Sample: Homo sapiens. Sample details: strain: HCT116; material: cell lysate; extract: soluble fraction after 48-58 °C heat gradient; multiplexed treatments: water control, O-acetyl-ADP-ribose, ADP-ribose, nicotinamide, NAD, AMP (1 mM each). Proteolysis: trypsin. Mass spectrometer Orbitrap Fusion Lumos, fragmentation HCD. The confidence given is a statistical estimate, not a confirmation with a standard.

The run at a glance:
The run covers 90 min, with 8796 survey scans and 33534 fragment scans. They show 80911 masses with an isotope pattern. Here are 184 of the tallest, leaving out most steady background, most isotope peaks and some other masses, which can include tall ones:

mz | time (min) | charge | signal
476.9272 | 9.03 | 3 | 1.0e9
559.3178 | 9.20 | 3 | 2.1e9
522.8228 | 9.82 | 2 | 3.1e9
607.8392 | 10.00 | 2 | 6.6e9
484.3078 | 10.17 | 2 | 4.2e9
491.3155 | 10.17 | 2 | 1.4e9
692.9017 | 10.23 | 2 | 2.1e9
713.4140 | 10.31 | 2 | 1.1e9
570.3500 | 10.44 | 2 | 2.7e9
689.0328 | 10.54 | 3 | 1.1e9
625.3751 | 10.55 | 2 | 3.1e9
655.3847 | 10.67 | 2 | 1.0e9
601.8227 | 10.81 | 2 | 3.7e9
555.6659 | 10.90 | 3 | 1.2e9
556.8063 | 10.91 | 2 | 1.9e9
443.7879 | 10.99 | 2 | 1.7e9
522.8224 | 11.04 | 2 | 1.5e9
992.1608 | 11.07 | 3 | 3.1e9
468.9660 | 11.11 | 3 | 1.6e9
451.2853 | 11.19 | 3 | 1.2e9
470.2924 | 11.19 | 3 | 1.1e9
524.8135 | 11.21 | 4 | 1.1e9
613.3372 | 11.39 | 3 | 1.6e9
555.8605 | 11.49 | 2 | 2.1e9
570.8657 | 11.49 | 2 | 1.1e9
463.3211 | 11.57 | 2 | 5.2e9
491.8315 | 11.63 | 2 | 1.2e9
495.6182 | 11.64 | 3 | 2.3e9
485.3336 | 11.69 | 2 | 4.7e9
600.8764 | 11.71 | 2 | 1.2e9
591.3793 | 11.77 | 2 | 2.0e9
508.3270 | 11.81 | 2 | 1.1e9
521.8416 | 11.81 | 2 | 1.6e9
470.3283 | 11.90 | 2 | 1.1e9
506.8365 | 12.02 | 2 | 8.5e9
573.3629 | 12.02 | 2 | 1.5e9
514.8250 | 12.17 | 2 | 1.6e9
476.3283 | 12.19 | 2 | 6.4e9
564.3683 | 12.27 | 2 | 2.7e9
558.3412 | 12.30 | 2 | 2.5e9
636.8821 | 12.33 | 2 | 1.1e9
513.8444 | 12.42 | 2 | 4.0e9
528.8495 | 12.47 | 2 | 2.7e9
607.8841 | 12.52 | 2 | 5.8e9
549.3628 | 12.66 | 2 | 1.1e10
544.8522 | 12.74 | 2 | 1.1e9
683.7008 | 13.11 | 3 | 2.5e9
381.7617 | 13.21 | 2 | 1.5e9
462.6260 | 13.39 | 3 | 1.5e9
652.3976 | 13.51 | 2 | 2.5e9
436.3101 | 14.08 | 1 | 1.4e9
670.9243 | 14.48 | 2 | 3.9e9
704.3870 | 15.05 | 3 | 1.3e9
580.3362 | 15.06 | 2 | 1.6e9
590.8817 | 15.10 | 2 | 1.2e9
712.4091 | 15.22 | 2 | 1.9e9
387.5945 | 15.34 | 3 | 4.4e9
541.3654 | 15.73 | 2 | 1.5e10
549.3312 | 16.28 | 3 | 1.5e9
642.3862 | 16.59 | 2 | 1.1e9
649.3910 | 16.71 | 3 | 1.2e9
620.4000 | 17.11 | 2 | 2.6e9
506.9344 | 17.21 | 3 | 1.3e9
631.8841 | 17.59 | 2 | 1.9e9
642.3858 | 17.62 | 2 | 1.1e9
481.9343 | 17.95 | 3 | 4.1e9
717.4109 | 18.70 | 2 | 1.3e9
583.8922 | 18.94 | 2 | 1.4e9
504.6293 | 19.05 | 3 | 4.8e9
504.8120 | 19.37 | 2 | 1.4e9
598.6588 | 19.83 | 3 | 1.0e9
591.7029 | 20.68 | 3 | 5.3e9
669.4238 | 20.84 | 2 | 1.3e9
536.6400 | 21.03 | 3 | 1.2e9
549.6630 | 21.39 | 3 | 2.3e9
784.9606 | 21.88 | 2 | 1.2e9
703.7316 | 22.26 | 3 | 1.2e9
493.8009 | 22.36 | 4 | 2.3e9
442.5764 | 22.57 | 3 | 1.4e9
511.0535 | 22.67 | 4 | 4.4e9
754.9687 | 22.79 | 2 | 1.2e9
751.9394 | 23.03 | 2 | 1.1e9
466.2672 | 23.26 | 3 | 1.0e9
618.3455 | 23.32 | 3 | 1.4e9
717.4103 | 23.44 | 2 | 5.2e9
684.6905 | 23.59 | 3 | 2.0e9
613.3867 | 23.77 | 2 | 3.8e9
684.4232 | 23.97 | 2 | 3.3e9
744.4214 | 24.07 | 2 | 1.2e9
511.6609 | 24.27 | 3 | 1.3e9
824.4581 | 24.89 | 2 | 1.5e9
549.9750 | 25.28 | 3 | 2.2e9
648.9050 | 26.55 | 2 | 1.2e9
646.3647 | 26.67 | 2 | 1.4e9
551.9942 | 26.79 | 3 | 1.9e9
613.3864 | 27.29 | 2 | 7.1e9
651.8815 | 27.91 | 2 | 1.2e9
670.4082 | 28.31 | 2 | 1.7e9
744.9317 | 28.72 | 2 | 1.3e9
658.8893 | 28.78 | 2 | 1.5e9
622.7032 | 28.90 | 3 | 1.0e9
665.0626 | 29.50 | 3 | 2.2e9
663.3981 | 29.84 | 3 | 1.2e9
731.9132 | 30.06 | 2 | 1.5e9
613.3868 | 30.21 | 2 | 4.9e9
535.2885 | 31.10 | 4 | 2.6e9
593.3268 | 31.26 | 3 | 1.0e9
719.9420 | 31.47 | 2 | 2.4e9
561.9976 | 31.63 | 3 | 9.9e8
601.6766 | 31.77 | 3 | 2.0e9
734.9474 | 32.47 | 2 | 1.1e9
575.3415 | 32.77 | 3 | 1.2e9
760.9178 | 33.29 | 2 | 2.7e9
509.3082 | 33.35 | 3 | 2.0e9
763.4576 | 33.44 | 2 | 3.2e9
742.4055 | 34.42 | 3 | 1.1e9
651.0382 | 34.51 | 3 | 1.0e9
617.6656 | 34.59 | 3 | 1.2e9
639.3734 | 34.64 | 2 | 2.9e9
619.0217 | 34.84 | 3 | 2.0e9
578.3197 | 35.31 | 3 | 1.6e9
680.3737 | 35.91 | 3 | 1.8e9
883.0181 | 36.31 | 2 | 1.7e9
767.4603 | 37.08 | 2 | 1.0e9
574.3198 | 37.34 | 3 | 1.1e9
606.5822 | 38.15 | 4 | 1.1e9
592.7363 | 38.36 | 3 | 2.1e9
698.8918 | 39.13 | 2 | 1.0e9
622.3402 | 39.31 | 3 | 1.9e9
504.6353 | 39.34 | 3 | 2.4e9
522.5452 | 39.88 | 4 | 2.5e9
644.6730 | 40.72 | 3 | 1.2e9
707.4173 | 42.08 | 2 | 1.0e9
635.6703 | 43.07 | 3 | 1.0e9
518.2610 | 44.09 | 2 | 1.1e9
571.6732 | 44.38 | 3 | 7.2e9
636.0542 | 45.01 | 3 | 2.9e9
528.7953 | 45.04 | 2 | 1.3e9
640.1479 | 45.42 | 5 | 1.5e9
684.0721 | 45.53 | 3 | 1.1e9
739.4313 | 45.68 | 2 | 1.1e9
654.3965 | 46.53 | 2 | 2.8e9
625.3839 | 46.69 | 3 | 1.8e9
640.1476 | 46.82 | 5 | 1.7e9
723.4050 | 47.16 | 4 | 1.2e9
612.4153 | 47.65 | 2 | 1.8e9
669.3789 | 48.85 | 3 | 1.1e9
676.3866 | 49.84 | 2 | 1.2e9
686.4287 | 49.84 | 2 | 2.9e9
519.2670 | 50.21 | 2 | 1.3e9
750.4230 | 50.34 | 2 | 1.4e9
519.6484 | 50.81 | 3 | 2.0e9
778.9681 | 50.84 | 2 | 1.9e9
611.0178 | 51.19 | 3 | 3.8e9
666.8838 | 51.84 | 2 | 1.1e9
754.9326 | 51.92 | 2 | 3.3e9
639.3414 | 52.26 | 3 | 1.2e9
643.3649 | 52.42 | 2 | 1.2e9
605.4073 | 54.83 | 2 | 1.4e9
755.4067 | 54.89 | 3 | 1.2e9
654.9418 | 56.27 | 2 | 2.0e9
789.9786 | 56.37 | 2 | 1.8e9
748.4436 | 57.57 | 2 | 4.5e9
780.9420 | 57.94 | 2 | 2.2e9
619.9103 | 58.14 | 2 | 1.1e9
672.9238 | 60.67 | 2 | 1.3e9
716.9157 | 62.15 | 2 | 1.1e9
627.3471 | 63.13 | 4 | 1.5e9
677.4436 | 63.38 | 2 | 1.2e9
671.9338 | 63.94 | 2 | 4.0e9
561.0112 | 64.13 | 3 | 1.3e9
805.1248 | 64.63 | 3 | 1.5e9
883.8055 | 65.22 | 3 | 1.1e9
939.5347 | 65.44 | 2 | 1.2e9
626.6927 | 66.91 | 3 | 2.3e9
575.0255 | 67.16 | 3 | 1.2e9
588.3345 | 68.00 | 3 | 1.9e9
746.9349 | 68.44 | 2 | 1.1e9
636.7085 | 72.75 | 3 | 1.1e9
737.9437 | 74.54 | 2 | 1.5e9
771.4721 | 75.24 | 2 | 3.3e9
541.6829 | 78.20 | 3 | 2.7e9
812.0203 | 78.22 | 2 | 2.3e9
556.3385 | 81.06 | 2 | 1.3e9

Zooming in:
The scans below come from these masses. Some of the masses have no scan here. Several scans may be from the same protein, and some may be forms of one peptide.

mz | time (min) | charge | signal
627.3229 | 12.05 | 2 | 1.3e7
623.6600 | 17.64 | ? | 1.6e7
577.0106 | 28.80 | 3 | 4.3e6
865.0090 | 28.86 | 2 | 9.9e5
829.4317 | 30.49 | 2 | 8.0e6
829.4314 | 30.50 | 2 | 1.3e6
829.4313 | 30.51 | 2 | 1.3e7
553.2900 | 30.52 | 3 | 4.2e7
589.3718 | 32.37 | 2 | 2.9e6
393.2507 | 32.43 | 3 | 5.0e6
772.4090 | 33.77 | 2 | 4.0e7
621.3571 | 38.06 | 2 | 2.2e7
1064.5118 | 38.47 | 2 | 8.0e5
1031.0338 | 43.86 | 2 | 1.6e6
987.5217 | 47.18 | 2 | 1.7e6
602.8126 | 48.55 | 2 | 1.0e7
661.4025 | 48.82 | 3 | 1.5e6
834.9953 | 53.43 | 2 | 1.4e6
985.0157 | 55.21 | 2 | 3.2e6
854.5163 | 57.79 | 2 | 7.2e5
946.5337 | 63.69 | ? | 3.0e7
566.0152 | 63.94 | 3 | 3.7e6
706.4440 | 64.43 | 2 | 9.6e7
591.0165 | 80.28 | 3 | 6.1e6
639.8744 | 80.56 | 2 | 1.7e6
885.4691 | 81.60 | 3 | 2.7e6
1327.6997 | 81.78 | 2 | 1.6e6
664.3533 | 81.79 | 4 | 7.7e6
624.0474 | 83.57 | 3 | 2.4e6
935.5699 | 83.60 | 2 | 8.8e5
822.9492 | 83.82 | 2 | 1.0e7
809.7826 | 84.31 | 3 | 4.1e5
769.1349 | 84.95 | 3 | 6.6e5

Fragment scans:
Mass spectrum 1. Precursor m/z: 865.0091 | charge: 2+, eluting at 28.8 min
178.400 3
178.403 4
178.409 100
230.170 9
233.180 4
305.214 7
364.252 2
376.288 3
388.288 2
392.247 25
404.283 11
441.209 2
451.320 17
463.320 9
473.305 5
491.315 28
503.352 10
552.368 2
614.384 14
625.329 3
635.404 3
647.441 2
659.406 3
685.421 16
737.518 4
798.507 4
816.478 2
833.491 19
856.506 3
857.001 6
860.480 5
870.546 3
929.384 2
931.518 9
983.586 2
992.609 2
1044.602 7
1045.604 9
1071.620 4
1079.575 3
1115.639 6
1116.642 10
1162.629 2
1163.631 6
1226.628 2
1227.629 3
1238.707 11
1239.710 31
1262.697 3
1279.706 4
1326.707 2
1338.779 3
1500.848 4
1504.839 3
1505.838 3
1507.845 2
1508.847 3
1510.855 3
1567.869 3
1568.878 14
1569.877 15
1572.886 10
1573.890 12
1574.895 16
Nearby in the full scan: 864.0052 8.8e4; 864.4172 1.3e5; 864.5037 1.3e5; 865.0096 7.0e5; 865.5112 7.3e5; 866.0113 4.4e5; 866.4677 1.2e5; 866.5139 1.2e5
Explained peaks:
451.320  y1
614.384  y2
685.421  y3
798.507  y4
983.586  y6
1238.707  y9
392.247  b1
491.315  b2
659.406  b4
860.480  b6
931.518  b7
1044.602  b8
1115.639  b9
473.305  b2-18
364.252  a1
463.320  a2
856.506  precursor-17^2
441.209  int(PASNA)
305.214  whole tag
Plausible peptides:
1. (tmtpro)-SVPASNAIAYK(tmtpro) (prob. 99%)

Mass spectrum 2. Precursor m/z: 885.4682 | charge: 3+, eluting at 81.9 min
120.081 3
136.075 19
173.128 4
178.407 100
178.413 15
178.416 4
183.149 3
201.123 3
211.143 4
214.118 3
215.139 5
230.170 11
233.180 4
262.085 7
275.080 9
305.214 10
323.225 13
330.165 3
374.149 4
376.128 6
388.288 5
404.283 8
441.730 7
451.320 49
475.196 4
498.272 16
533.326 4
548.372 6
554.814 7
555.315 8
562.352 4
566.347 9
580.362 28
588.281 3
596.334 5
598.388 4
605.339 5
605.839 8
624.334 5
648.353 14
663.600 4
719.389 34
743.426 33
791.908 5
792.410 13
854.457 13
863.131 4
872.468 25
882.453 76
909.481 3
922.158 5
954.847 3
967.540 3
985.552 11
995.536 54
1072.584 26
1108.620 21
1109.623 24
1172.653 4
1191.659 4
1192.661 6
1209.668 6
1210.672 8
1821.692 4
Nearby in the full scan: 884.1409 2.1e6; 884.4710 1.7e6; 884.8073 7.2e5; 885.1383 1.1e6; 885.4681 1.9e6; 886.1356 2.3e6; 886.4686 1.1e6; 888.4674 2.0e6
Explained peaks:
451.320  y1
580.362  y2
743.426  y3
872.468  y4
985.552  y5
1072.584  y6
404.283  b1
533.326  b2
648.353  b3
719.389  b4
882.453  b5
995.536  b6
1108.620  b7
1209.668  b8
562.352  y2-18
854.457  y4-18
967.540  y5-18
1191.659  b8-18
173.128  int(SL-28)
201.123  int(SL)
214.118  int(NV)
215.139  int(LT)
262.085  int(TC(cam))
275.080  int(C(cam)N)
330.165  int(SLE)
374.149  int(C(cam)NV)
376.128  int(TC(cam)N)
475.196  int(TC(cam)NV)
136.075  imm. Y
305.214  whole tag
1109.623  b7 13C
1210.672  b8 13C
Plausible peptides:
1. (tmtpro)-VEDAYILTC(cam)NVSLEYEK(tmtpro) (prob. 99%)

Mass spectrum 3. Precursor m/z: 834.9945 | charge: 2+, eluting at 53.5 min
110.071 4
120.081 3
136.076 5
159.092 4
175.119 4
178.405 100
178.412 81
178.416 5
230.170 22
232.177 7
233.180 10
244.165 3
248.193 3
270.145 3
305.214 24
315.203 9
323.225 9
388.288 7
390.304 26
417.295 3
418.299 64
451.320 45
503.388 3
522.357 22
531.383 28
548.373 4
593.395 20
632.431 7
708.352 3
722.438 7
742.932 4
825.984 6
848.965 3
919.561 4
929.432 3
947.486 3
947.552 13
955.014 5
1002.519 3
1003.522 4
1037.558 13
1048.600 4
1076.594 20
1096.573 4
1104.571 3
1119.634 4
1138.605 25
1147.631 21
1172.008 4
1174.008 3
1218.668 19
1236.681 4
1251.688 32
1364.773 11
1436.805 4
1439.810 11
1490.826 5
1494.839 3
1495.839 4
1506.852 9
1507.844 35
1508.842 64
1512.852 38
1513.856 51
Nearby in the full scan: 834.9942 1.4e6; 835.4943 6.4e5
Explained peaks:
451.320  y1
522.357  y2
593.395  y3
722.438  y4
1037.558  y7
1138.605  y8
1251.688  y9
418.299  b1
531.383  b2
632.431  b3
947.552  b6
1076.594  b7
1147.631  b8
1218.668  b9
390.304  a1
503.388  a2
919.561  a6
1048.600  a7
1119.634  a8
825.984  precursor-18^2
120.081  imm. F
305.214  whole tag
Plausible peptides:
1. (tmtpro)-IITE(-h2o)GFEAAK(tmtpro) (prob. 85%)

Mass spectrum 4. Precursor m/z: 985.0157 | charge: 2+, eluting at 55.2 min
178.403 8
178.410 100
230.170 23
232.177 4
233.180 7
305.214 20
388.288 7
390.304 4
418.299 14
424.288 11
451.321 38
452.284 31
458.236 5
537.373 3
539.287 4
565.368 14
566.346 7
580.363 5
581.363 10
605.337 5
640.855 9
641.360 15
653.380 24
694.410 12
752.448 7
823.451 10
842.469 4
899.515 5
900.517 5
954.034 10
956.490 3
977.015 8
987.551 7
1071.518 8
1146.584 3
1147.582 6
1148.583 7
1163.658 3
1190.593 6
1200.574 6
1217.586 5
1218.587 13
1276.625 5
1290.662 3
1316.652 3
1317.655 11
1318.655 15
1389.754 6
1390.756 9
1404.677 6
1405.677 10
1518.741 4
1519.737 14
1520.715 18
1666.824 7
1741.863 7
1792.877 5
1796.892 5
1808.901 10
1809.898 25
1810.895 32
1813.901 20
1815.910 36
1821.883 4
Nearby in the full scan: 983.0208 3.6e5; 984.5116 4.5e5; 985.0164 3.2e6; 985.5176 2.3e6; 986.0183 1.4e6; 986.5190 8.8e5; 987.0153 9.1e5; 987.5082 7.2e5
Explained peaks:
451.321  y1
566.346  y2
653.380  y3
752.448  y4
899.515  y5
1146.584  y7
1404.677  y9
452.284  b1
565.368  b2
694.410  b3
823.451  b4
1217.586  b7
1316.652  b8
424.288  a1
537.373  a2
305.214  whole tag
900.517  y5 13C
Plausible peptides:
1. (tmtpro)-FIEEC(cam)SFVSDK(tmtpro) (prob. 99%)

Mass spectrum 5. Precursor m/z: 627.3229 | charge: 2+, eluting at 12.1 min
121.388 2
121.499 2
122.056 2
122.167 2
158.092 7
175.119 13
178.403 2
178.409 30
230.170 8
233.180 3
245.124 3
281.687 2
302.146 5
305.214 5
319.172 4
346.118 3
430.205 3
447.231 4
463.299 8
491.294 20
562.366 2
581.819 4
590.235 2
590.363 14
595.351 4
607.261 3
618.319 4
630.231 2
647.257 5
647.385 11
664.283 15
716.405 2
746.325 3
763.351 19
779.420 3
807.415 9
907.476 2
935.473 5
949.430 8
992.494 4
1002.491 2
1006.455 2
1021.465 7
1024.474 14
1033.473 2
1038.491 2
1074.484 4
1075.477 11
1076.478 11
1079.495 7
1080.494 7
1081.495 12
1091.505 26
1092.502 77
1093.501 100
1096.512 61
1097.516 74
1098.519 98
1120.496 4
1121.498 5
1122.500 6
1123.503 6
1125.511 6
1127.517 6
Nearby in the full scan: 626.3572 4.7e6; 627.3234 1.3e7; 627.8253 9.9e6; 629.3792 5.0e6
Explained peaks:
175.119  y1
319.172  y3
447.231  y4
607.261  y5
664.283  y6
763.351  y7
491.294  b1
590.363  b2
647.385  b3
807.415  b4
935.473  b5
992.494  b6
158.092  y1-17
245.124  y2-17
302.146  y3-17
430.205  y4-17
590.235  y5-17
647.257  y6-17
746.325  y7-17
463.299  a1
562.366  a2
779.420  a4
907.476  a5
618.319  precursor-18^2
346.118  int(GC(cam)Q)
305.214  whole tag
Plausible peptides:
1. (tmtpro)-WVGC(cam)QGSR (prob. 99%)

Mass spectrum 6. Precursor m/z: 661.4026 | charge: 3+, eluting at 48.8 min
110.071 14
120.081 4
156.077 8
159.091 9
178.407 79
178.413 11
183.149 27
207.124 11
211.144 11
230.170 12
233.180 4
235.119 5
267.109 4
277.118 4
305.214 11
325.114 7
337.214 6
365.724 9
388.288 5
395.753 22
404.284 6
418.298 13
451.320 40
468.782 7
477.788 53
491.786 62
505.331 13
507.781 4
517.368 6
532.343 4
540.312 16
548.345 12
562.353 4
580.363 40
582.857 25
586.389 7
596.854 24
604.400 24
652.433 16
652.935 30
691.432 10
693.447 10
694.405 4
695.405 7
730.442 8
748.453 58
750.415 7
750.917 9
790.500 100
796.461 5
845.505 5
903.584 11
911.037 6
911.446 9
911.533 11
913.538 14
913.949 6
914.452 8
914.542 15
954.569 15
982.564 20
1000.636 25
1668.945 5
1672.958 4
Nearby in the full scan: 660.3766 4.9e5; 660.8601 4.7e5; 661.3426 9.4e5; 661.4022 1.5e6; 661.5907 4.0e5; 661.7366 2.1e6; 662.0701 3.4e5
Explained peaks:
451.320  y1
580.363  y2
693.447  y3
790.500  y4
395.753  y4^2
903.584  y5
1000.636  y6
418.298  b1
505.331  b2
604.400  b3
691.432  b4
748.453  b5
845.505  b6
982.564  b7
491.786  b7^2
540.312  b8^2
596.854  b9^2
562.353  y2-18
586.389  b3-18
730.442  b5-18
954.569  a7
183.149  int(PL-28)
207.124  int(PH-28)
211.144  int(PL)
235.119  int(PH)
110.071  imm. H
305.214  whole tag
Plausible peptides:
1. (tmtpro)-LSVSGPHPLPIEK(tmtpro) (prob. 99%)

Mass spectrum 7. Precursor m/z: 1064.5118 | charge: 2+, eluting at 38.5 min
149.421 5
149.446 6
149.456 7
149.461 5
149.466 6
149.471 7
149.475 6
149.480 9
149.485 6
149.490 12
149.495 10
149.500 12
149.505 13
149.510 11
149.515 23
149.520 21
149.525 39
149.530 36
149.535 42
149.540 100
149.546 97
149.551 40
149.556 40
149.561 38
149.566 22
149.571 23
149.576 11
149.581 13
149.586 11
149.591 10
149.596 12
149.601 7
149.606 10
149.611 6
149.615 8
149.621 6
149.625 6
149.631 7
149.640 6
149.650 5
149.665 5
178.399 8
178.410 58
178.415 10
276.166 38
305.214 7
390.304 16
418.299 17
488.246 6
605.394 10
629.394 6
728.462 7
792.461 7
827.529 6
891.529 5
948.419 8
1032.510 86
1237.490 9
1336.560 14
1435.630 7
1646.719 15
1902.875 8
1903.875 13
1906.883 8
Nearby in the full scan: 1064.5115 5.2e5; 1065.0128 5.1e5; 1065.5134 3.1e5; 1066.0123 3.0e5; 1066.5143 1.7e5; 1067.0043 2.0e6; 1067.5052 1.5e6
Explained peaks:
276.166  y2
488.246  y4
948.419  y8
1237.490  y10
1336.560  y11
1435.630  y12
418.299  b1
792.461  b4
891.529  b5
1646.719  y14-64
629.394  b3-64
728.462  b4-64
827.529  b5-64
390.304  a1
1032.510  precursor-64^2
305.214  whole tag
Plausible peptides:
1. (tmtpro)-IM(ox)QVVC(cam)EATQC(cam)PDTR (prob. 90%)

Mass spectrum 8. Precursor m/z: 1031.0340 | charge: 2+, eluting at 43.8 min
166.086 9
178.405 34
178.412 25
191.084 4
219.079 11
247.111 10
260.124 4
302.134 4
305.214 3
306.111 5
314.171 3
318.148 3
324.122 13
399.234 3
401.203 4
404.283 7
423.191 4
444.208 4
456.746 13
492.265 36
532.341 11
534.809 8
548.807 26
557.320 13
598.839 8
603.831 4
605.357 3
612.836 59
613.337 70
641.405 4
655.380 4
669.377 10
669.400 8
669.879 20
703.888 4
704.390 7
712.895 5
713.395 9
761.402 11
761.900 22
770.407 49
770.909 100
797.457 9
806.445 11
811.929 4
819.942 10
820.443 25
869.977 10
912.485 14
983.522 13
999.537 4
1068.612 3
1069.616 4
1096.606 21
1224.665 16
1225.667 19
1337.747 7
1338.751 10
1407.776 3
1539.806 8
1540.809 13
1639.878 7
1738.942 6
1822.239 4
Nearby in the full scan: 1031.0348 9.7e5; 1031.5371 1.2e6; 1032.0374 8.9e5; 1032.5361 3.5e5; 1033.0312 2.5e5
Explained peaks:
324.122  y3
423.191  y4
404.283  b1
532.341  b2
669.400  b3
797.457  b4
912.485  b5
983.522  b6
1096.606  b7
1224.665  b8
612.836  b8^2
1337.747  b9
669.377  b9^2
712.895  b10^2
1539.806  b11
770.407  b11^2
819.942  b12^2
260.124  y3-64
306.111  y3-18
603.831  b8-18^2
703.888  b10-18^2
761.402  b11-18^2
761.900  b11-17^2
641.405  a3
1068.612  a7
302.134  int(SDV)
314.171  int(DVV)
318.148  int(VM(ox)A)
401.203  int(SDVV)
444.208  int(QISD)
305.214  whole tag
613.337  b8^2 13C
704.390  b10-18^2 13C
713.395  b10^2 13C
1069.616  a7 13C
1225.667  b8 13C
1338.751  b9 13C
1540.809  b11 13C
Plausible peptides:
1. (tmtpro)-VQHQDALQISDVVM(ox)AS (prob. 99%)

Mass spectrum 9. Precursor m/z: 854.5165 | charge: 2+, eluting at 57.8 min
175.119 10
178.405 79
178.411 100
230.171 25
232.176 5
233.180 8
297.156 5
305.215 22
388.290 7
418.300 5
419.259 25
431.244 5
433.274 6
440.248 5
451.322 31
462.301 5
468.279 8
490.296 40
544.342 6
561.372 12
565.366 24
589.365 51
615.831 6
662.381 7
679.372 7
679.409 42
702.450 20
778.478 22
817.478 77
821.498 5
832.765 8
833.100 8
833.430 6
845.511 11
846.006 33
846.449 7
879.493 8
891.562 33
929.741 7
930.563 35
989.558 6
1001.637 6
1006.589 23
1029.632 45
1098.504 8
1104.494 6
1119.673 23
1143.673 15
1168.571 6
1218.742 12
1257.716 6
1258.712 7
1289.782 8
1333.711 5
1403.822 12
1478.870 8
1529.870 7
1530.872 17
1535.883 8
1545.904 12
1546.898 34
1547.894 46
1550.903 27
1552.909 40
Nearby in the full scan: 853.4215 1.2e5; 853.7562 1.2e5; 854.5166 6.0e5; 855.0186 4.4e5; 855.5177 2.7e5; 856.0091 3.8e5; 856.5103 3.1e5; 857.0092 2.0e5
Explained peaks:
451.322  y1
565.366  y2
679.409  y3
778.478  y4
891.562  y5
1006.589  y6
1119.673  y7
1218.742  y8
1289.782  y9
419.259  b1
490.296  b2
589.365  b3
702.450  b4
817.478  b5
930.563  b6
1029.632  b7
1143.673  b8
1257.716  b9
662.381  y3-17
989.558  y6-17
462.301  a2
561.372  a3
1001.637  a7
845.511  precursor-18^2
846.006  precursor-17^2
305.215  whole tag
1258.712  b9 13C
Plausible peptides:
1. (tmtpro)-NAVLDLVNNK(tmtpro) (prob. 99%)

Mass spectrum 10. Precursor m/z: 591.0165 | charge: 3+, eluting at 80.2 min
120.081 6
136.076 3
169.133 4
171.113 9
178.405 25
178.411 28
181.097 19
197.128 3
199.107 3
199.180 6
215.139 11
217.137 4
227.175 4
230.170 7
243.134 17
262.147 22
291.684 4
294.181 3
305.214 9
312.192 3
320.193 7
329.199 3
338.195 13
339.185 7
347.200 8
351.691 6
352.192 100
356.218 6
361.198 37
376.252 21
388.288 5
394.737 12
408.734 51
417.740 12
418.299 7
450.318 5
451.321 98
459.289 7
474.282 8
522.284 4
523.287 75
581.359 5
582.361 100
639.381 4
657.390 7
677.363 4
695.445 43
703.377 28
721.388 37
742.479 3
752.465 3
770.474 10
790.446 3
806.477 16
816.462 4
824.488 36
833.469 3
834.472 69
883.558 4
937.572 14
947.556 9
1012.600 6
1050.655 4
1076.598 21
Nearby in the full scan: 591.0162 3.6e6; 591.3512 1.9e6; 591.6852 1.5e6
Explained peaks:
451.321  y1
582.361  y2
291.684  y2^2
695.445  y3
824.488  y4
937.572  y5
1050.655  y6
376.252  b1
523.287  b2
721.388  b4
834.472  b5
947.556  b6
1076.598  b7
806.477  y4-18
459.289  b2-64
657.390  b4-64
703.377  b4-18
770.474  b5-64
816.462  b5-18
883.558  b6-64
1012.600  b7-64
171.113  int(PT-28)
181.097  int(PT-18)
197.128  int(TL-18)
199.107  int(PT)
199.180  int(LI-28)
215.139  int(TL)
227.175  int(LI)
243.134  int(IE)
294.181  int(PTL-18)
312.192  int(PTL)
356.218  int(LIE)
305.214  whole tag
Plausible peptides:
1. (tmtpro)-AM(ox)PTLIELMK(tmtpro) (prob. 99%)

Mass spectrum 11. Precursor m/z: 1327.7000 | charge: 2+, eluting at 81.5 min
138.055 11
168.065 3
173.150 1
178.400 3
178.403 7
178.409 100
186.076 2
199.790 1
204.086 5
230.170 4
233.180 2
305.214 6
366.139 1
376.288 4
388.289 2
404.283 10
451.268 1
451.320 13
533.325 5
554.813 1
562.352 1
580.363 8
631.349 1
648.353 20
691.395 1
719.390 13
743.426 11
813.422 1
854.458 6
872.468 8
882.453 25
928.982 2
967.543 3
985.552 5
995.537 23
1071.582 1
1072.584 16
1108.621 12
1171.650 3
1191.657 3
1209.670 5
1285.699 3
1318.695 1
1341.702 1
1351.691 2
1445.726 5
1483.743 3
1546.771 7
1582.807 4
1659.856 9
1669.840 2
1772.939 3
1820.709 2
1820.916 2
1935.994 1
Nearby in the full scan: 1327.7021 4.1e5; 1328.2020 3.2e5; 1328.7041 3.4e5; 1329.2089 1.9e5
Same neutral mass as scan 2, at another charge and at about the same time. Shared peaks include scan 2's b7, b8, y1, y2, y3, y4, y5 and y6.
Explained peaks:
451.320  y1
580.363  y2
743.426  y3
872.468  y4
985.552  y5
1072.584  y6
1171.650  y7
1285.699  y8
1445.726  y9
1546.771  y10
1659.856  y11
1772.939  y12
1935.994  y13
404.283  b1
533.325  b2
648.353  b3
719.390  b4
882.453  b5
995.537  b6
1108.621  b7
1209.670  b8
1483.743  b10
1582.807  b11
1669.840  b12
562.352  y2-18
854.458  y4-18
967.543  y5-18
1191.657  b8-18
1351.691  b9-18
376.288  a1
691.395  a4
1318.695  precursor-18^2
305.214  whole tag
Plausible peptides:
1. (tmtpro)-VEDAYILTC(cam)NVSLEYEK(tmtpro) (prob. 99%)

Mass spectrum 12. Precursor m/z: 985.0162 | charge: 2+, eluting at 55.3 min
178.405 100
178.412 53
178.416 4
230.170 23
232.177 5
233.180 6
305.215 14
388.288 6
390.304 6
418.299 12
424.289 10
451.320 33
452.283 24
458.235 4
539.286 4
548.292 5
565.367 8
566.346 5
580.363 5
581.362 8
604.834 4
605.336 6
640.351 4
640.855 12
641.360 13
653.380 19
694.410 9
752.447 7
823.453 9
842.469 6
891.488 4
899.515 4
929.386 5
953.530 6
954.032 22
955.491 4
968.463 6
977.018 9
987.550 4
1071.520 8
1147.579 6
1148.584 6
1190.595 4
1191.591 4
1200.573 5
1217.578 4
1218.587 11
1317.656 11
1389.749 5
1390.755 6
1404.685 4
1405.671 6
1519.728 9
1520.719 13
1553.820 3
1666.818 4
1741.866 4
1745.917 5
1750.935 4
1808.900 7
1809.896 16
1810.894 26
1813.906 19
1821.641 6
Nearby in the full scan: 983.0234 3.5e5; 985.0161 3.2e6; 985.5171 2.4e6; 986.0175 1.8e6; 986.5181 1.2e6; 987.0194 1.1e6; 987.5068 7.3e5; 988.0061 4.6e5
Same precursor as scan 4 and at about the same time. Recurring here: that scan's b3, b4, b7, y1, y2, y3, y4 and y5.
Explained peaks:
451.320  y1
566.346  y2
653.380  y3
752.447  y4
899.515  y5
452.283  b1
565.367  b2
694.410  b3
823.453  b4
1217.578  b7
424.289  a1
305.215  whole tag
Plausible peptides:
1. (tmtpro)-FIEEC(cam)SFVSDK(tmtpro) (prob. 99%)

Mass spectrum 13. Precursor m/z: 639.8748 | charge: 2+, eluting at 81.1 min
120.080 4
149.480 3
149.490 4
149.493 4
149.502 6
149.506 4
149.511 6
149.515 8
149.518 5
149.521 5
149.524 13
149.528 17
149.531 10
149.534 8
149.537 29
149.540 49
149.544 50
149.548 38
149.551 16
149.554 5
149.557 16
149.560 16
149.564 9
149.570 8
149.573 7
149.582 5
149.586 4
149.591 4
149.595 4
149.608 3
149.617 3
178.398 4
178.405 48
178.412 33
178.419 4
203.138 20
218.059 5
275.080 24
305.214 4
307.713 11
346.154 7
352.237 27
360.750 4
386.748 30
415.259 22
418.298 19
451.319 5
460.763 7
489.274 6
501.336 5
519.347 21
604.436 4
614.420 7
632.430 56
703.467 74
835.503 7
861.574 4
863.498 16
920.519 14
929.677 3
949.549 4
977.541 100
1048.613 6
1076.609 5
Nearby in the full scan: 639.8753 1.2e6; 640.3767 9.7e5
Explained peaks:
203.138  y2
418.298  b1
519.347  b2
632.430  b3
703.467  b4
863.498  b5
920.519  b6
977.541  b7
1076.609  b8
501.336  b2-18
614.420  b3-18
604.436  a3
835.503  a5
949.549  a7
1048.613  a8
275.080  int(C(cam)GG)
305.214  whole tag
Plausible peptides:
1. (tmtpro)-LTLAC(cam)GGVAL (prob. 99%)

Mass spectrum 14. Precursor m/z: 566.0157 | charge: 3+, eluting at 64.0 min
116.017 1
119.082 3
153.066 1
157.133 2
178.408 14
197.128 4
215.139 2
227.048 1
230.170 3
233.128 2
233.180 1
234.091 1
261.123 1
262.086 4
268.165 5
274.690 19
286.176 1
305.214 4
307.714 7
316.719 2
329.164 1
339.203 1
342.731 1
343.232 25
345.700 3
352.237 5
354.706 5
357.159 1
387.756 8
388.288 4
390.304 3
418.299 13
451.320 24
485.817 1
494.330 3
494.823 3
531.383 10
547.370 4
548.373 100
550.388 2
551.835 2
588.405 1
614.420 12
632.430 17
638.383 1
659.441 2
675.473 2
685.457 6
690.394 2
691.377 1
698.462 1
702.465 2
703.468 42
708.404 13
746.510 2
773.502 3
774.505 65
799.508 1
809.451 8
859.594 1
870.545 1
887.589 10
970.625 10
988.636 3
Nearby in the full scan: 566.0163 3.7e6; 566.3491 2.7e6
Explained peaks:
451.320  y1
548.373  y2
274.690  y2^2
708.404  y3
354.706  y3^2
809.451  y4
418.299  b1
531.383  b2
632.430  b3
703.468  b4
774.505  b5
887.589  b6
988.636  b7
690.394  y3-18
691.377  y3-17
614.420  b3-18
685.457  b4-18
970.625  b7-18
390.304  a1
675.473  a4
746.510  a5
859.594  a6
197.128  int(LT-18)
215.139  int(LT)
234.091  int(TC(cam)-28)
262.086  int(TC(cam))
268.165  int(LTA-18)
286.176  int(LTA)
305.214  whole tag
Plausible peptides:
1. (tmtpro)-ILTAALTC(cam)PK(tmtpro) (prob. 99%)

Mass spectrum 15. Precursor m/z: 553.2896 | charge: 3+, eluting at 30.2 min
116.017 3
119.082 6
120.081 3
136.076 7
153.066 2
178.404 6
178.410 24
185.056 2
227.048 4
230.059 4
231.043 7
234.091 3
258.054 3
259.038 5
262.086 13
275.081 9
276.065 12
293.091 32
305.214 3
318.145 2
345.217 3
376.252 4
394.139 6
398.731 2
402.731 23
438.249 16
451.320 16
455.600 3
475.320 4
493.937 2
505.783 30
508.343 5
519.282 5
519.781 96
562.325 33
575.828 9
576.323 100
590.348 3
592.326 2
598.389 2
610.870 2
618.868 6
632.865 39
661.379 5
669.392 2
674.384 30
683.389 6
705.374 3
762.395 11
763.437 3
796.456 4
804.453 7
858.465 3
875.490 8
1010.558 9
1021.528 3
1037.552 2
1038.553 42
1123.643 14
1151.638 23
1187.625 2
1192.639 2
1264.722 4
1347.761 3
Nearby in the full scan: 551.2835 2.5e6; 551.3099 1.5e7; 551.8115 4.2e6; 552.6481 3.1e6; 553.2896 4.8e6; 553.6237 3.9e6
Explained peaks:
293.091  y2
394.139  y3
345.217  b3^2
804.453  b4
402.731  b4^2
875.490  b5
438.249  b5^2
1038.553  b6
519.781  b6^2
1151.638  b7
576.323  b7^2
1264.722  b8
632.865  b8^2
683.389  b9^2
275.081  y2-18
276.065  y2-17
858.465  b5-17
1021.528  b6-17
1347.761  b9-18
674.384  b9-18^2
1010.558  a6
1123.643  a7
234.091  int(TC(cam)-28)
262.086  int(TC(cam))
136.076  imm. Y
305.214  whole tag
Plausible peptides:
1. (tmtpro)-RVEDAYILTC(cam)N (prob. 99%)

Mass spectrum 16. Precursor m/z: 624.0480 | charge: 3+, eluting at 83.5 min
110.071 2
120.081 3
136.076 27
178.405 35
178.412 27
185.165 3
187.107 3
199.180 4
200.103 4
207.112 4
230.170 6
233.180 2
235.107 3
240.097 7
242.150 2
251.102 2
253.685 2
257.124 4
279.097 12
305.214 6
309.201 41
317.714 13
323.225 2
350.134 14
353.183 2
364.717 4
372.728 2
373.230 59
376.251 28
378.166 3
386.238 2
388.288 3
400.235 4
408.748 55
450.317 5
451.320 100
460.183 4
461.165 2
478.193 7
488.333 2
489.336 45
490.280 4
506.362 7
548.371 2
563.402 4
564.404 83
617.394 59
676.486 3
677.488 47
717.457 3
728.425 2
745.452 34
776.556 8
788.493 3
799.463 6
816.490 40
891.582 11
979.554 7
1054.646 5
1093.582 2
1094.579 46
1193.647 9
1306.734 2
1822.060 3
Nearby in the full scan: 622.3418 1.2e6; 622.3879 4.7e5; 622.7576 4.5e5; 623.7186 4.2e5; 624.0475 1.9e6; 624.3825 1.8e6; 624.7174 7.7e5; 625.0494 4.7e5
Explained peaks:
451.320  y1
564.404  y2
677.488  y3
776.556  y4
891.582  y5
1054.646  y6
376.251  b1
489.336  b2
617.394  b3
745.452  b4
816.490  b5
979.554  b6
1094.579  b7
1193.647  b8
1306.734  b9
728.425  b4-17
799.463  b5-17
717.457  a4
788.493  a5
200.103  int(QA)
207.112  int(AY-28)
235.107  int(AY)
242.150  int(LQ)
251.102  int(YD-28)
257.124  int(QQ)
279.097  int(YD)
350.134  int(AYD)
378.166  int(YDV)
478.193  int(QAYD)
136.076  imm. Y
305.214  whole tag
Plausible peptides:
1. (tmtpro)-ALQQAYDVLIK(tmtpro) (prob. 99%)

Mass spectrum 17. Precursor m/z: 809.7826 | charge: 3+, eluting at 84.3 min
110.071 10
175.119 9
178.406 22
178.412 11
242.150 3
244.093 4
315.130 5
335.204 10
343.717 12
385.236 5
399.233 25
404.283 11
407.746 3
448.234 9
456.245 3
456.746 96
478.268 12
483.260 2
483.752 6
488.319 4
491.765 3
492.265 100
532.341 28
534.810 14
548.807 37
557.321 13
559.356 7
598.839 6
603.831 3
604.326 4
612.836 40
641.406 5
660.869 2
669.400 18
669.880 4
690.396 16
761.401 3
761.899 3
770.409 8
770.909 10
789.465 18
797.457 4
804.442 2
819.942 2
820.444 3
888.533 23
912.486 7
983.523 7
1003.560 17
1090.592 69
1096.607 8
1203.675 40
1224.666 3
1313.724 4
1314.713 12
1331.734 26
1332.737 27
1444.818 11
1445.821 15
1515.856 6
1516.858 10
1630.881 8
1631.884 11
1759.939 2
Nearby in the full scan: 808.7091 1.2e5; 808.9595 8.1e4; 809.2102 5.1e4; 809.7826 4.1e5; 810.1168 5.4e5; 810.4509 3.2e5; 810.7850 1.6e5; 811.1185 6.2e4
Relative to scan 8, this peptide measures about 366.27 Da heavier. The peaks in common include that scan's b4, b5, b6, b7, b8, b8^2, b11^2 and b12^2. Shifted by that mass: scan 8's y3 to 690.396 (y6 here), y4 to 789.465 (y7 here).
Explained peaks:
175.119  y1
488.319  y4
559.356  y5
690.396  y6
789.465  y7
888.533  y8
1003.560  y9
1090.592  y10
1203.675  y11
1331.734  y12
1444.818  y13
1515.856  y14
1630.881  y15
404.283  b1
532.341  b2
669.400  b3
335.204  b3^2
797.457  b4
399.233  b4^2
912.486  b5
456.746  b5^2
983.523  b6
492.265  b6^2
1096.607  b7
548.807  b7^2
1224.666  b8
612.836  b8^2
770.409  b11^2
819.942  b12^2
1313.724  y12-18
1314.713  y12-17
448.234  b5-17^2
483.260  b6-18^2
483.752  b6-17^2
603.831  b8-18^2
604.326  b8-17^2
660.869  b9-17^2
761.401  b11-18^2
761.899  b11-17^2
641.406  a3
242.150  int(LQ)
244.093  int(QD)
315.130  int(QDA)
110.071  imm. H
770.909  b11^2 13C
820.444  b12^2 13C
1332.737  y12 13C
1445.821  y13 13C
1516.858  y14 13C
1631.884  y15 13C
Plausible peptides:
1. (tmtpro)-VQHQDALQISDVVMASLLR (prob. 99%)

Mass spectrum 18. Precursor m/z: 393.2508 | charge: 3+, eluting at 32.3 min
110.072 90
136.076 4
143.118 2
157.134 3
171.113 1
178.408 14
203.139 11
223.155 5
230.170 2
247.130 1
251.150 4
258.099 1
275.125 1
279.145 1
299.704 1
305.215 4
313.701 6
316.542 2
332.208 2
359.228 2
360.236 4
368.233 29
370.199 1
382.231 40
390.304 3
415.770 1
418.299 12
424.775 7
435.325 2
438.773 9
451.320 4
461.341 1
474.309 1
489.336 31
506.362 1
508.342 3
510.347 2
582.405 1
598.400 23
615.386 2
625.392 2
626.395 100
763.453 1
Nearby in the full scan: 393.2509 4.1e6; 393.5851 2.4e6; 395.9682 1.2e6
Explained peaks:
203.139  y2
418.299  b1
489.336  b2
626.395  b3
313.701  b3^2
763.453  b4
382.231  b4^2
438.773  b5^2
390.304  a1
461.341  a2
598.400  a3
143.118  int(VA-28)
171.113  int(VA)
223.155  int(HL-28)
247.130  int(HH-28)
251.150  int(HL)
275.125  int(HH)
110.072  imm. H
305.215  whole tag
Plausible peptides:
1. (tmtpro)-LAHHLVAL (prob. 98%)

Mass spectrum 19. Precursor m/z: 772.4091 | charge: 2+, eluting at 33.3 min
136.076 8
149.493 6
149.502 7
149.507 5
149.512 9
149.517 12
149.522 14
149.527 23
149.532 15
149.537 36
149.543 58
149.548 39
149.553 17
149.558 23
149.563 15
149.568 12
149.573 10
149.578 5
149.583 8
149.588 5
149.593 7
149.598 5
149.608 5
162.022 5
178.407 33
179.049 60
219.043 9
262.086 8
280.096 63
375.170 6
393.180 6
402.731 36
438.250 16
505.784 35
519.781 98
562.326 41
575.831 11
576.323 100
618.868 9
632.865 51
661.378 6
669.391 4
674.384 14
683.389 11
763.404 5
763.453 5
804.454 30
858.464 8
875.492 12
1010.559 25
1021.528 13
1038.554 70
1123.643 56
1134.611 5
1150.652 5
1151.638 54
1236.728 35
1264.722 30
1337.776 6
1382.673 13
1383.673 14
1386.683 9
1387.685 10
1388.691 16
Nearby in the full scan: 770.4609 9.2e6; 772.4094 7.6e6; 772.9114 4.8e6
Against scan 15, the neutral mass is about 114.04 Da lighter. Recurring here: scan 15's b5^2, b6, b6^2, b7, b7^2, b8, b8^2 and b9^2. Moved by the same mass: scan 15's y2 to 179.049 (y1 here), y3 to 280.096 (y2 here).
Explained peaks:
179.049  y1
280.096  y2
393.180  y3
804.454  b4
875.492  b5
438.250  b5^2
1038.554  b6
519.781  b6^2
1151.638  b7
576.323  b7^2
1264.722  b8
632.865  b8^2
683.389  b9^2
262.086  y2-18
375.170  y3-18
858.464  b5-17
1021.528  b6-17
1134.611  b7-17
674.384  b9-18^2
1010.559  a6
1123.643  a7
1236.728  a8
763.404  precursor-18^2
136.076  imm. Y
Plausible peptides:
1. (tmtpro)-RVEDAYILTC(cam) (prob. 99%)

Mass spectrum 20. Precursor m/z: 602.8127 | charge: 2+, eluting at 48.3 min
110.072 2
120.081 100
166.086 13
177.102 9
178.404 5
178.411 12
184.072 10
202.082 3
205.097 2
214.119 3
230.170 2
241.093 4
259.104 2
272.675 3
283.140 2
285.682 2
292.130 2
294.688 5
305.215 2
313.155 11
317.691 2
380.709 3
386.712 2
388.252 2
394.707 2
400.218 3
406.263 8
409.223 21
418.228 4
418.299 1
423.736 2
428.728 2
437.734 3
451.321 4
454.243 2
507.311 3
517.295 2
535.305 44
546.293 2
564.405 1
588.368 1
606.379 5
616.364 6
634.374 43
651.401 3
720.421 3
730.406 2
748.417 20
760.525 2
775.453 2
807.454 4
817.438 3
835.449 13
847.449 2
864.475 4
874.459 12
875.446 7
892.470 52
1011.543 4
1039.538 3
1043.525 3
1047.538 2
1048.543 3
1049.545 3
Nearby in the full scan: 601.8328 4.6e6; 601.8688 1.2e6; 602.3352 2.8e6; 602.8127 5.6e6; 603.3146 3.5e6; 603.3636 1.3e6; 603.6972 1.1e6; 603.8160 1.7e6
Explained peaks:
166.086  y1
313.155  y2
406.263  b1
535.305  b2
634.374  b3
748.417  b4
835.449  b5
892.470  b6
1039.538  b7
517.295  b2-18
616.364  b3-18
730.406  b4-18
817.438  b5-18
874.459  b6-18
875.446  b6-17
507.311  a2
606.379  a3
720.421  a4
807.454  a5
864.475  a6
1011.543  a7
177.102  int(GF-28)
184.072  int(NS-18)
202.082  int(NS)
205.097  int(GF)
214.119  int(VN)
241.093  int(NSG-18)
259.104  int(NSG)
292.130  int(SGF)
120.081  imm. F
305.215  whole tag
Plausible peptides:
1. (tmtpro)-TEVNSGFF (prob. 99%)

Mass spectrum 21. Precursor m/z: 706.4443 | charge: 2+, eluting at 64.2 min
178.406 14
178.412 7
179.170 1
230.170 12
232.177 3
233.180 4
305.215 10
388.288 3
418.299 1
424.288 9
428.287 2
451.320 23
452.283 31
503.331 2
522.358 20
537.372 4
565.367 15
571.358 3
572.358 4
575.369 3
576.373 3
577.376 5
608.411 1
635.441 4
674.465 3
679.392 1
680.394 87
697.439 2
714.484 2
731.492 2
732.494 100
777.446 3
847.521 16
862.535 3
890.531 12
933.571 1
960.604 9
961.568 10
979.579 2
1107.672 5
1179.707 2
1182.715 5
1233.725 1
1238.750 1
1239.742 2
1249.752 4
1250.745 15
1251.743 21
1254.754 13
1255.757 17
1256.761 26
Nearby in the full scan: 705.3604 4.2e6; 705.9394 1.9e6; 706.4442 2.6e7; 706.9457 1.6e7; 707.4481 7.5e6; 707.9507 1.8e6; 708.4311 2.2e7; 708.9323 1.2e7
Explained peaks:
451.320  y1
522.358  y2
635.441  y3
732.494  y4
847.521  y5
960.604  y6
452.283  b1
565.367  b2
680.394  b3
777.446  b4
890.531  b5
961.568  b6
714.484  y4-18
424.288  a1
537.372  a2
862.535  a5
933.571  a6
697.439  precursor-18^2
305.215  whole tag
Plausible peptides:
1. (tmtpro)-FIDPLAK(tmtpro) (prob. 99%)

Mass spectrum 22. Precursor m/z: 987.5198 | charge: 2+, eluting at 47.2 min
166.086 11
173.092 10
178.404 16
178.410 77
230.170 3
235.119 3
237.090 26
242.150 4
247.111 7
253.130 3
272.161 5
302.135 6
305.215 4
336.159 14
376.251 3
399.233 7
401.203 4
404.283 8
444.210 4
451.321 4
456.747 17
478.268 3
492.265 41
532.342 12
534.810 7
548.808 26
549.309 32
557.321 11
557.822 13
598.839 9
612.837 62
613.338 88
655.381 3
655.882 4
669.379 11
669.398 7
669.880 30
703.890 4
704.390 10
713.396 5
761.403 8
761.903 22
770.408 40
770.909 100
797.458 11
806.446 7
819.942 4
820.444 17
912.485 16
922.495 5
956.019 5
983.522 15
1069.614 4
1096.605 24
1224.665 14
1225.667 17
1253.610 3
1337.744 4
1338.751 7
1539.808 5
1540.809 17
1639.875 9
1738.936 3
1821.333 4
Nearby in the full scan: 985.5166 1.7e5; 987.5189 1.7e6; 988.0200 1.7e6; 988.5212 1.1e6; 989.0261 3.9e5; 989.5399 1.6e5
Against scan 8, the neutral mass is about 87.03 Da lighter. Recurring here: that scan's b7, b8, b8^2, b9, b9^2, b11, b11^2 and b12^2. Shifted by that mass: that scan's y3 to 237.090 (y2 here), y4 to 336.159 (y3 here).
Explained peaks:
237.090  y2
336.159  y3
404.283  b1
532.342  b2
669.398  b3
797.458  b4
912.485  b5
983.522  b6
1096.605  b7
548.808  b7^2
1224.665  b8
612.837  b8^2
1337.744  b9
669.379  b9^2
1539.808  b11
770.408  b11^2
819.942  b12^2
173.092  y2-64
272.161  y3-64
703.890  b10-18^2
761.403  b11-18^2
302.135  int(SDV)
401.203  int(SDVV)
444.210  int(QISD)
305.215  whole tag
549.309  b7^2 13C
613.338  b8^2 13C
1225.667  b8 13C
Plausible peptides:
1. (tmtpro)-VQHQDALQISDVVM(ox)A (prob. 99%)

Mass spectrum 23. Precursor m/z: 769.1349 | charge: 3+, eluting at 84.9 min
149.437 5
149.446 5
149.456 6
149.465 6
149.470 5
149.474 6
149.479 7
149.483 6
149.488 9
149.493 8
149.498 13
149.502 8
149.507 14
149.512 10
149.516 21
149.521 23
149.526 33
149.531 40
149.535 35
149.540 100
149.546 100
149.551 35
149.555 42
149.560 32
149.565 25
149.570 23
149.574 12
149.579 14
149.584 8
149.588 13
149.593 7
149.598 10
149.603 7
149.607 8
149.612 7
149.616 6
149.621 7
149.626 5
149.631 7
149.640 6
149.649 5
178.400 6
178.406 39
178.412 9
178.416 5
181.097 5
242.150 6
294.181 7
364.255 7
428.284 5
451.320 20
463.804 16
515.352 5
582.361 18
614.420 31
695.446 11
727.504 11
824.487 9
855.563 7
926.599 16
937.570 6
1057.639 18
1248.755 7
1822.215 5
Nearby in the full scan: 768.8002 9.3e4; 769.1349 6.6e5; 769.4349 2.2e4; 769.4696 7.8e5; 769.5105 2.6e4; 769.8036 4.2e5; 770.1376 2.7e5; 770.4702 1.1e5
Against scan 10, the neutral mass is about 534.36 Da heavier. Recurring here: scan 10's y1, y2, y3, y4 and y5. Shifted by that mass: that scan's b2 to 1057.639 (b7 here).
Explained peaks:
451.320  y1
582.361  y2
695.446  y3
824.487  y4
937.570  y5
1248.755  y8
515.352  b2
614.420  b3
727.504  b4
855.563  b5
926.599  b6
1057.639  b7
Plausible peptides:
1. (tmtpro)-PLVIQAMPTLIELMK(tmtpro) (prob. 99%)

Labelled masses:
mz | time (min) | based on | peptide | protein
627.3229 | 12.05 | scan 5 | (tmtpro)-WVGC(cam)QGSR | QSOX2
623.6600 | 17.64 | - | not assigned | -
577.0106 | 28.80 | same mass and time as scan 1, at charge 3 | (tmtpro)-SVPASNAIAYK(tmtpro) | DENND4C
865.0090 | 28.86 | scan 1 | (tmtpro)-SVPASNAIAYK(tmtpro) | DENND4C
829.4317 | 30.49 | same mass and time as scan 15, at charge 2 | (tmtpro)-RVEDAYILTC(cam)N | CCT6A
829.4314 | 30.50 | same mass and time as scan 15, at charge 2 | (tmtpro)-RVEDAYILTC(cam)N | CCT6A
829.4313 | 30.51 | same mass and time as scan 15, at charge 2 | (tmtpro)-RVEDAYILTC(cam)N | CCT6A
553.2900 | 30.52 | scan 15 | (tmtpro)-RVEDAYILTC(cam)N | CCT6A
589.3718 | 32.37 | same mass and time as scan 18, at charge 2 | (tmtpro)-LAHHLVAL | MCM4
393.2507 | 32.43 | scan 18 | (tmtpro)-LAHHLVAL | MCM4
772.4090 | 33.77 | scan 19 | (tmtpro)-RVEDAYILTC(cam) | CCT6A
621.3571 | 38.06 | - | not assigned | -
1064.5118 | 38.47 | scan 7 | (tmtpro)-IM(ox)QVVC(cam)EATQC(cam)PDTR | KPNB1
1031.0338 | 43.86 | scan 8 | (tmtpro)-VQHQDALQISDVVM(ox)AS | KPNB1
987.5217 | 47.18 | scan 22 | (tmtpro)-VQHQDALQISDVVM(ox)A | KPNB1
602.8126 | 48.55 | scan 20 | (tmtpro)-TEVNSGFF | CCT6A (or a close relative)
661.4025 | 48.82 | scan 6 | (tmtpro)-LSVSGPHPLPIEK(tmtpro) | DENND4C
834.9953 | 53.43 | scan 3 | (tmtpro)-IITE(-h2o)GFEAAK(tmtpro) | CCT6A
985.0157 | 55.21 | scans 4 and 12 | (tmtpro)-FIEEC(cam)SFVSDK(tmtpro) | DENND4C (or a close relative)
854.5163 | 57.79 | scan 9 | (tmtpro)-NAVLDLVNNK(tmtpro) | QSOX2
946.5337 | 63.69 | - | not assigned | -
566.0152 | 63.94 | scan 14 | (tmtpro)-ILTAALTC(cam)PK(tmtpro) | DENND4C
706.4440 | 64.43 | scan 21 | (tmtpro)-FIDPLAK(tmtpro) | MCM4
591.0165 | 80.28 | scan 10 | (tmtpro)-AM(ox)PTLIELMK(tmtpro) | KPNB1
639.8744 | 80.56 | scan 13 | (tmtpro)-LTLAC(cam)GGVAL | CCT6A
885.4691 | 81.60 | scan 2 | (tmtpro)-VEDAYILTC(cam)NVSLEYEK(tmtpro) | CCT6A
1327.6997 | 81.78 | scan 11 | (tmtpro)-VEDAYILTC(cam)NVSLEYEK(tmtpro) | CCT6A
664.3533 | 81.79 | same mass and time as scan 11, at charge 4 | (tmtpro)-VEDAYILTC(cam)NVSLEYEK(tmtpro) | CCT6A
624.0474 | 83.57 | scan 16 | (tmtpro)-ALQQAYDVLIK(tmtpro) | DENND4C
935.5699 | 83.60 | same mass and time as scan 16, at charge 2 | (tmtpro)-ALQQAYDVLIK(tmtpro) | DENND4C
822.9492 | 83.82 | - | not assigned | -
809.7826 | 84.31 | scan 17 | (tmtpro)-VQHQDALQISDVVMASLLR | KPNB1
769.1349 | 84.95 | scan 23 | (tmtpro)-PLVIQAMPTLIELMK(tmtpro) | KPNB1

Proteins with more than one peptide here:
- Scans 1, 4, 6, 12, 14 and 16: 5 peptides of DENN domain-containing protein 4C (DENND4C, Q5VZ89). These scans cover residues 198-208, 335-347, 628-638, 799-809 and 1079-1088 of its 1909 residues. 1 of the peptides could also come from a close relative.
- Scans 2, 3, 11, 13, 15, 19 and 20: 6 peptides of T-complex protein 1 subunit zeta (CCT6A, P40227). These scans cover residues 118-127, 224-249 and 324-333 of its 531 residues. 1 of the peptides could also come from a close relative.
- Scans 5 and 9: 2 peptides of Sulfhydryl oxidase 2 (QSOX2, Q6ZRP7). These scans cover residues 392-401 and 415-422 of its 698 residues.
- Scans 7, 8, 10, 17, 22 and 23: 6 peptides of Importin subunit beta-1 (KPNB1, Q14974). These scans cover residues 218-232, 404-418 and 595-613 of its 876 residues.
- Scans 18 and 21: 2 peptides of DNA replication licensing factor MCM4 (MCM4, P33991). These scans cover residues 173-179 and 662-669 of its 863 residues.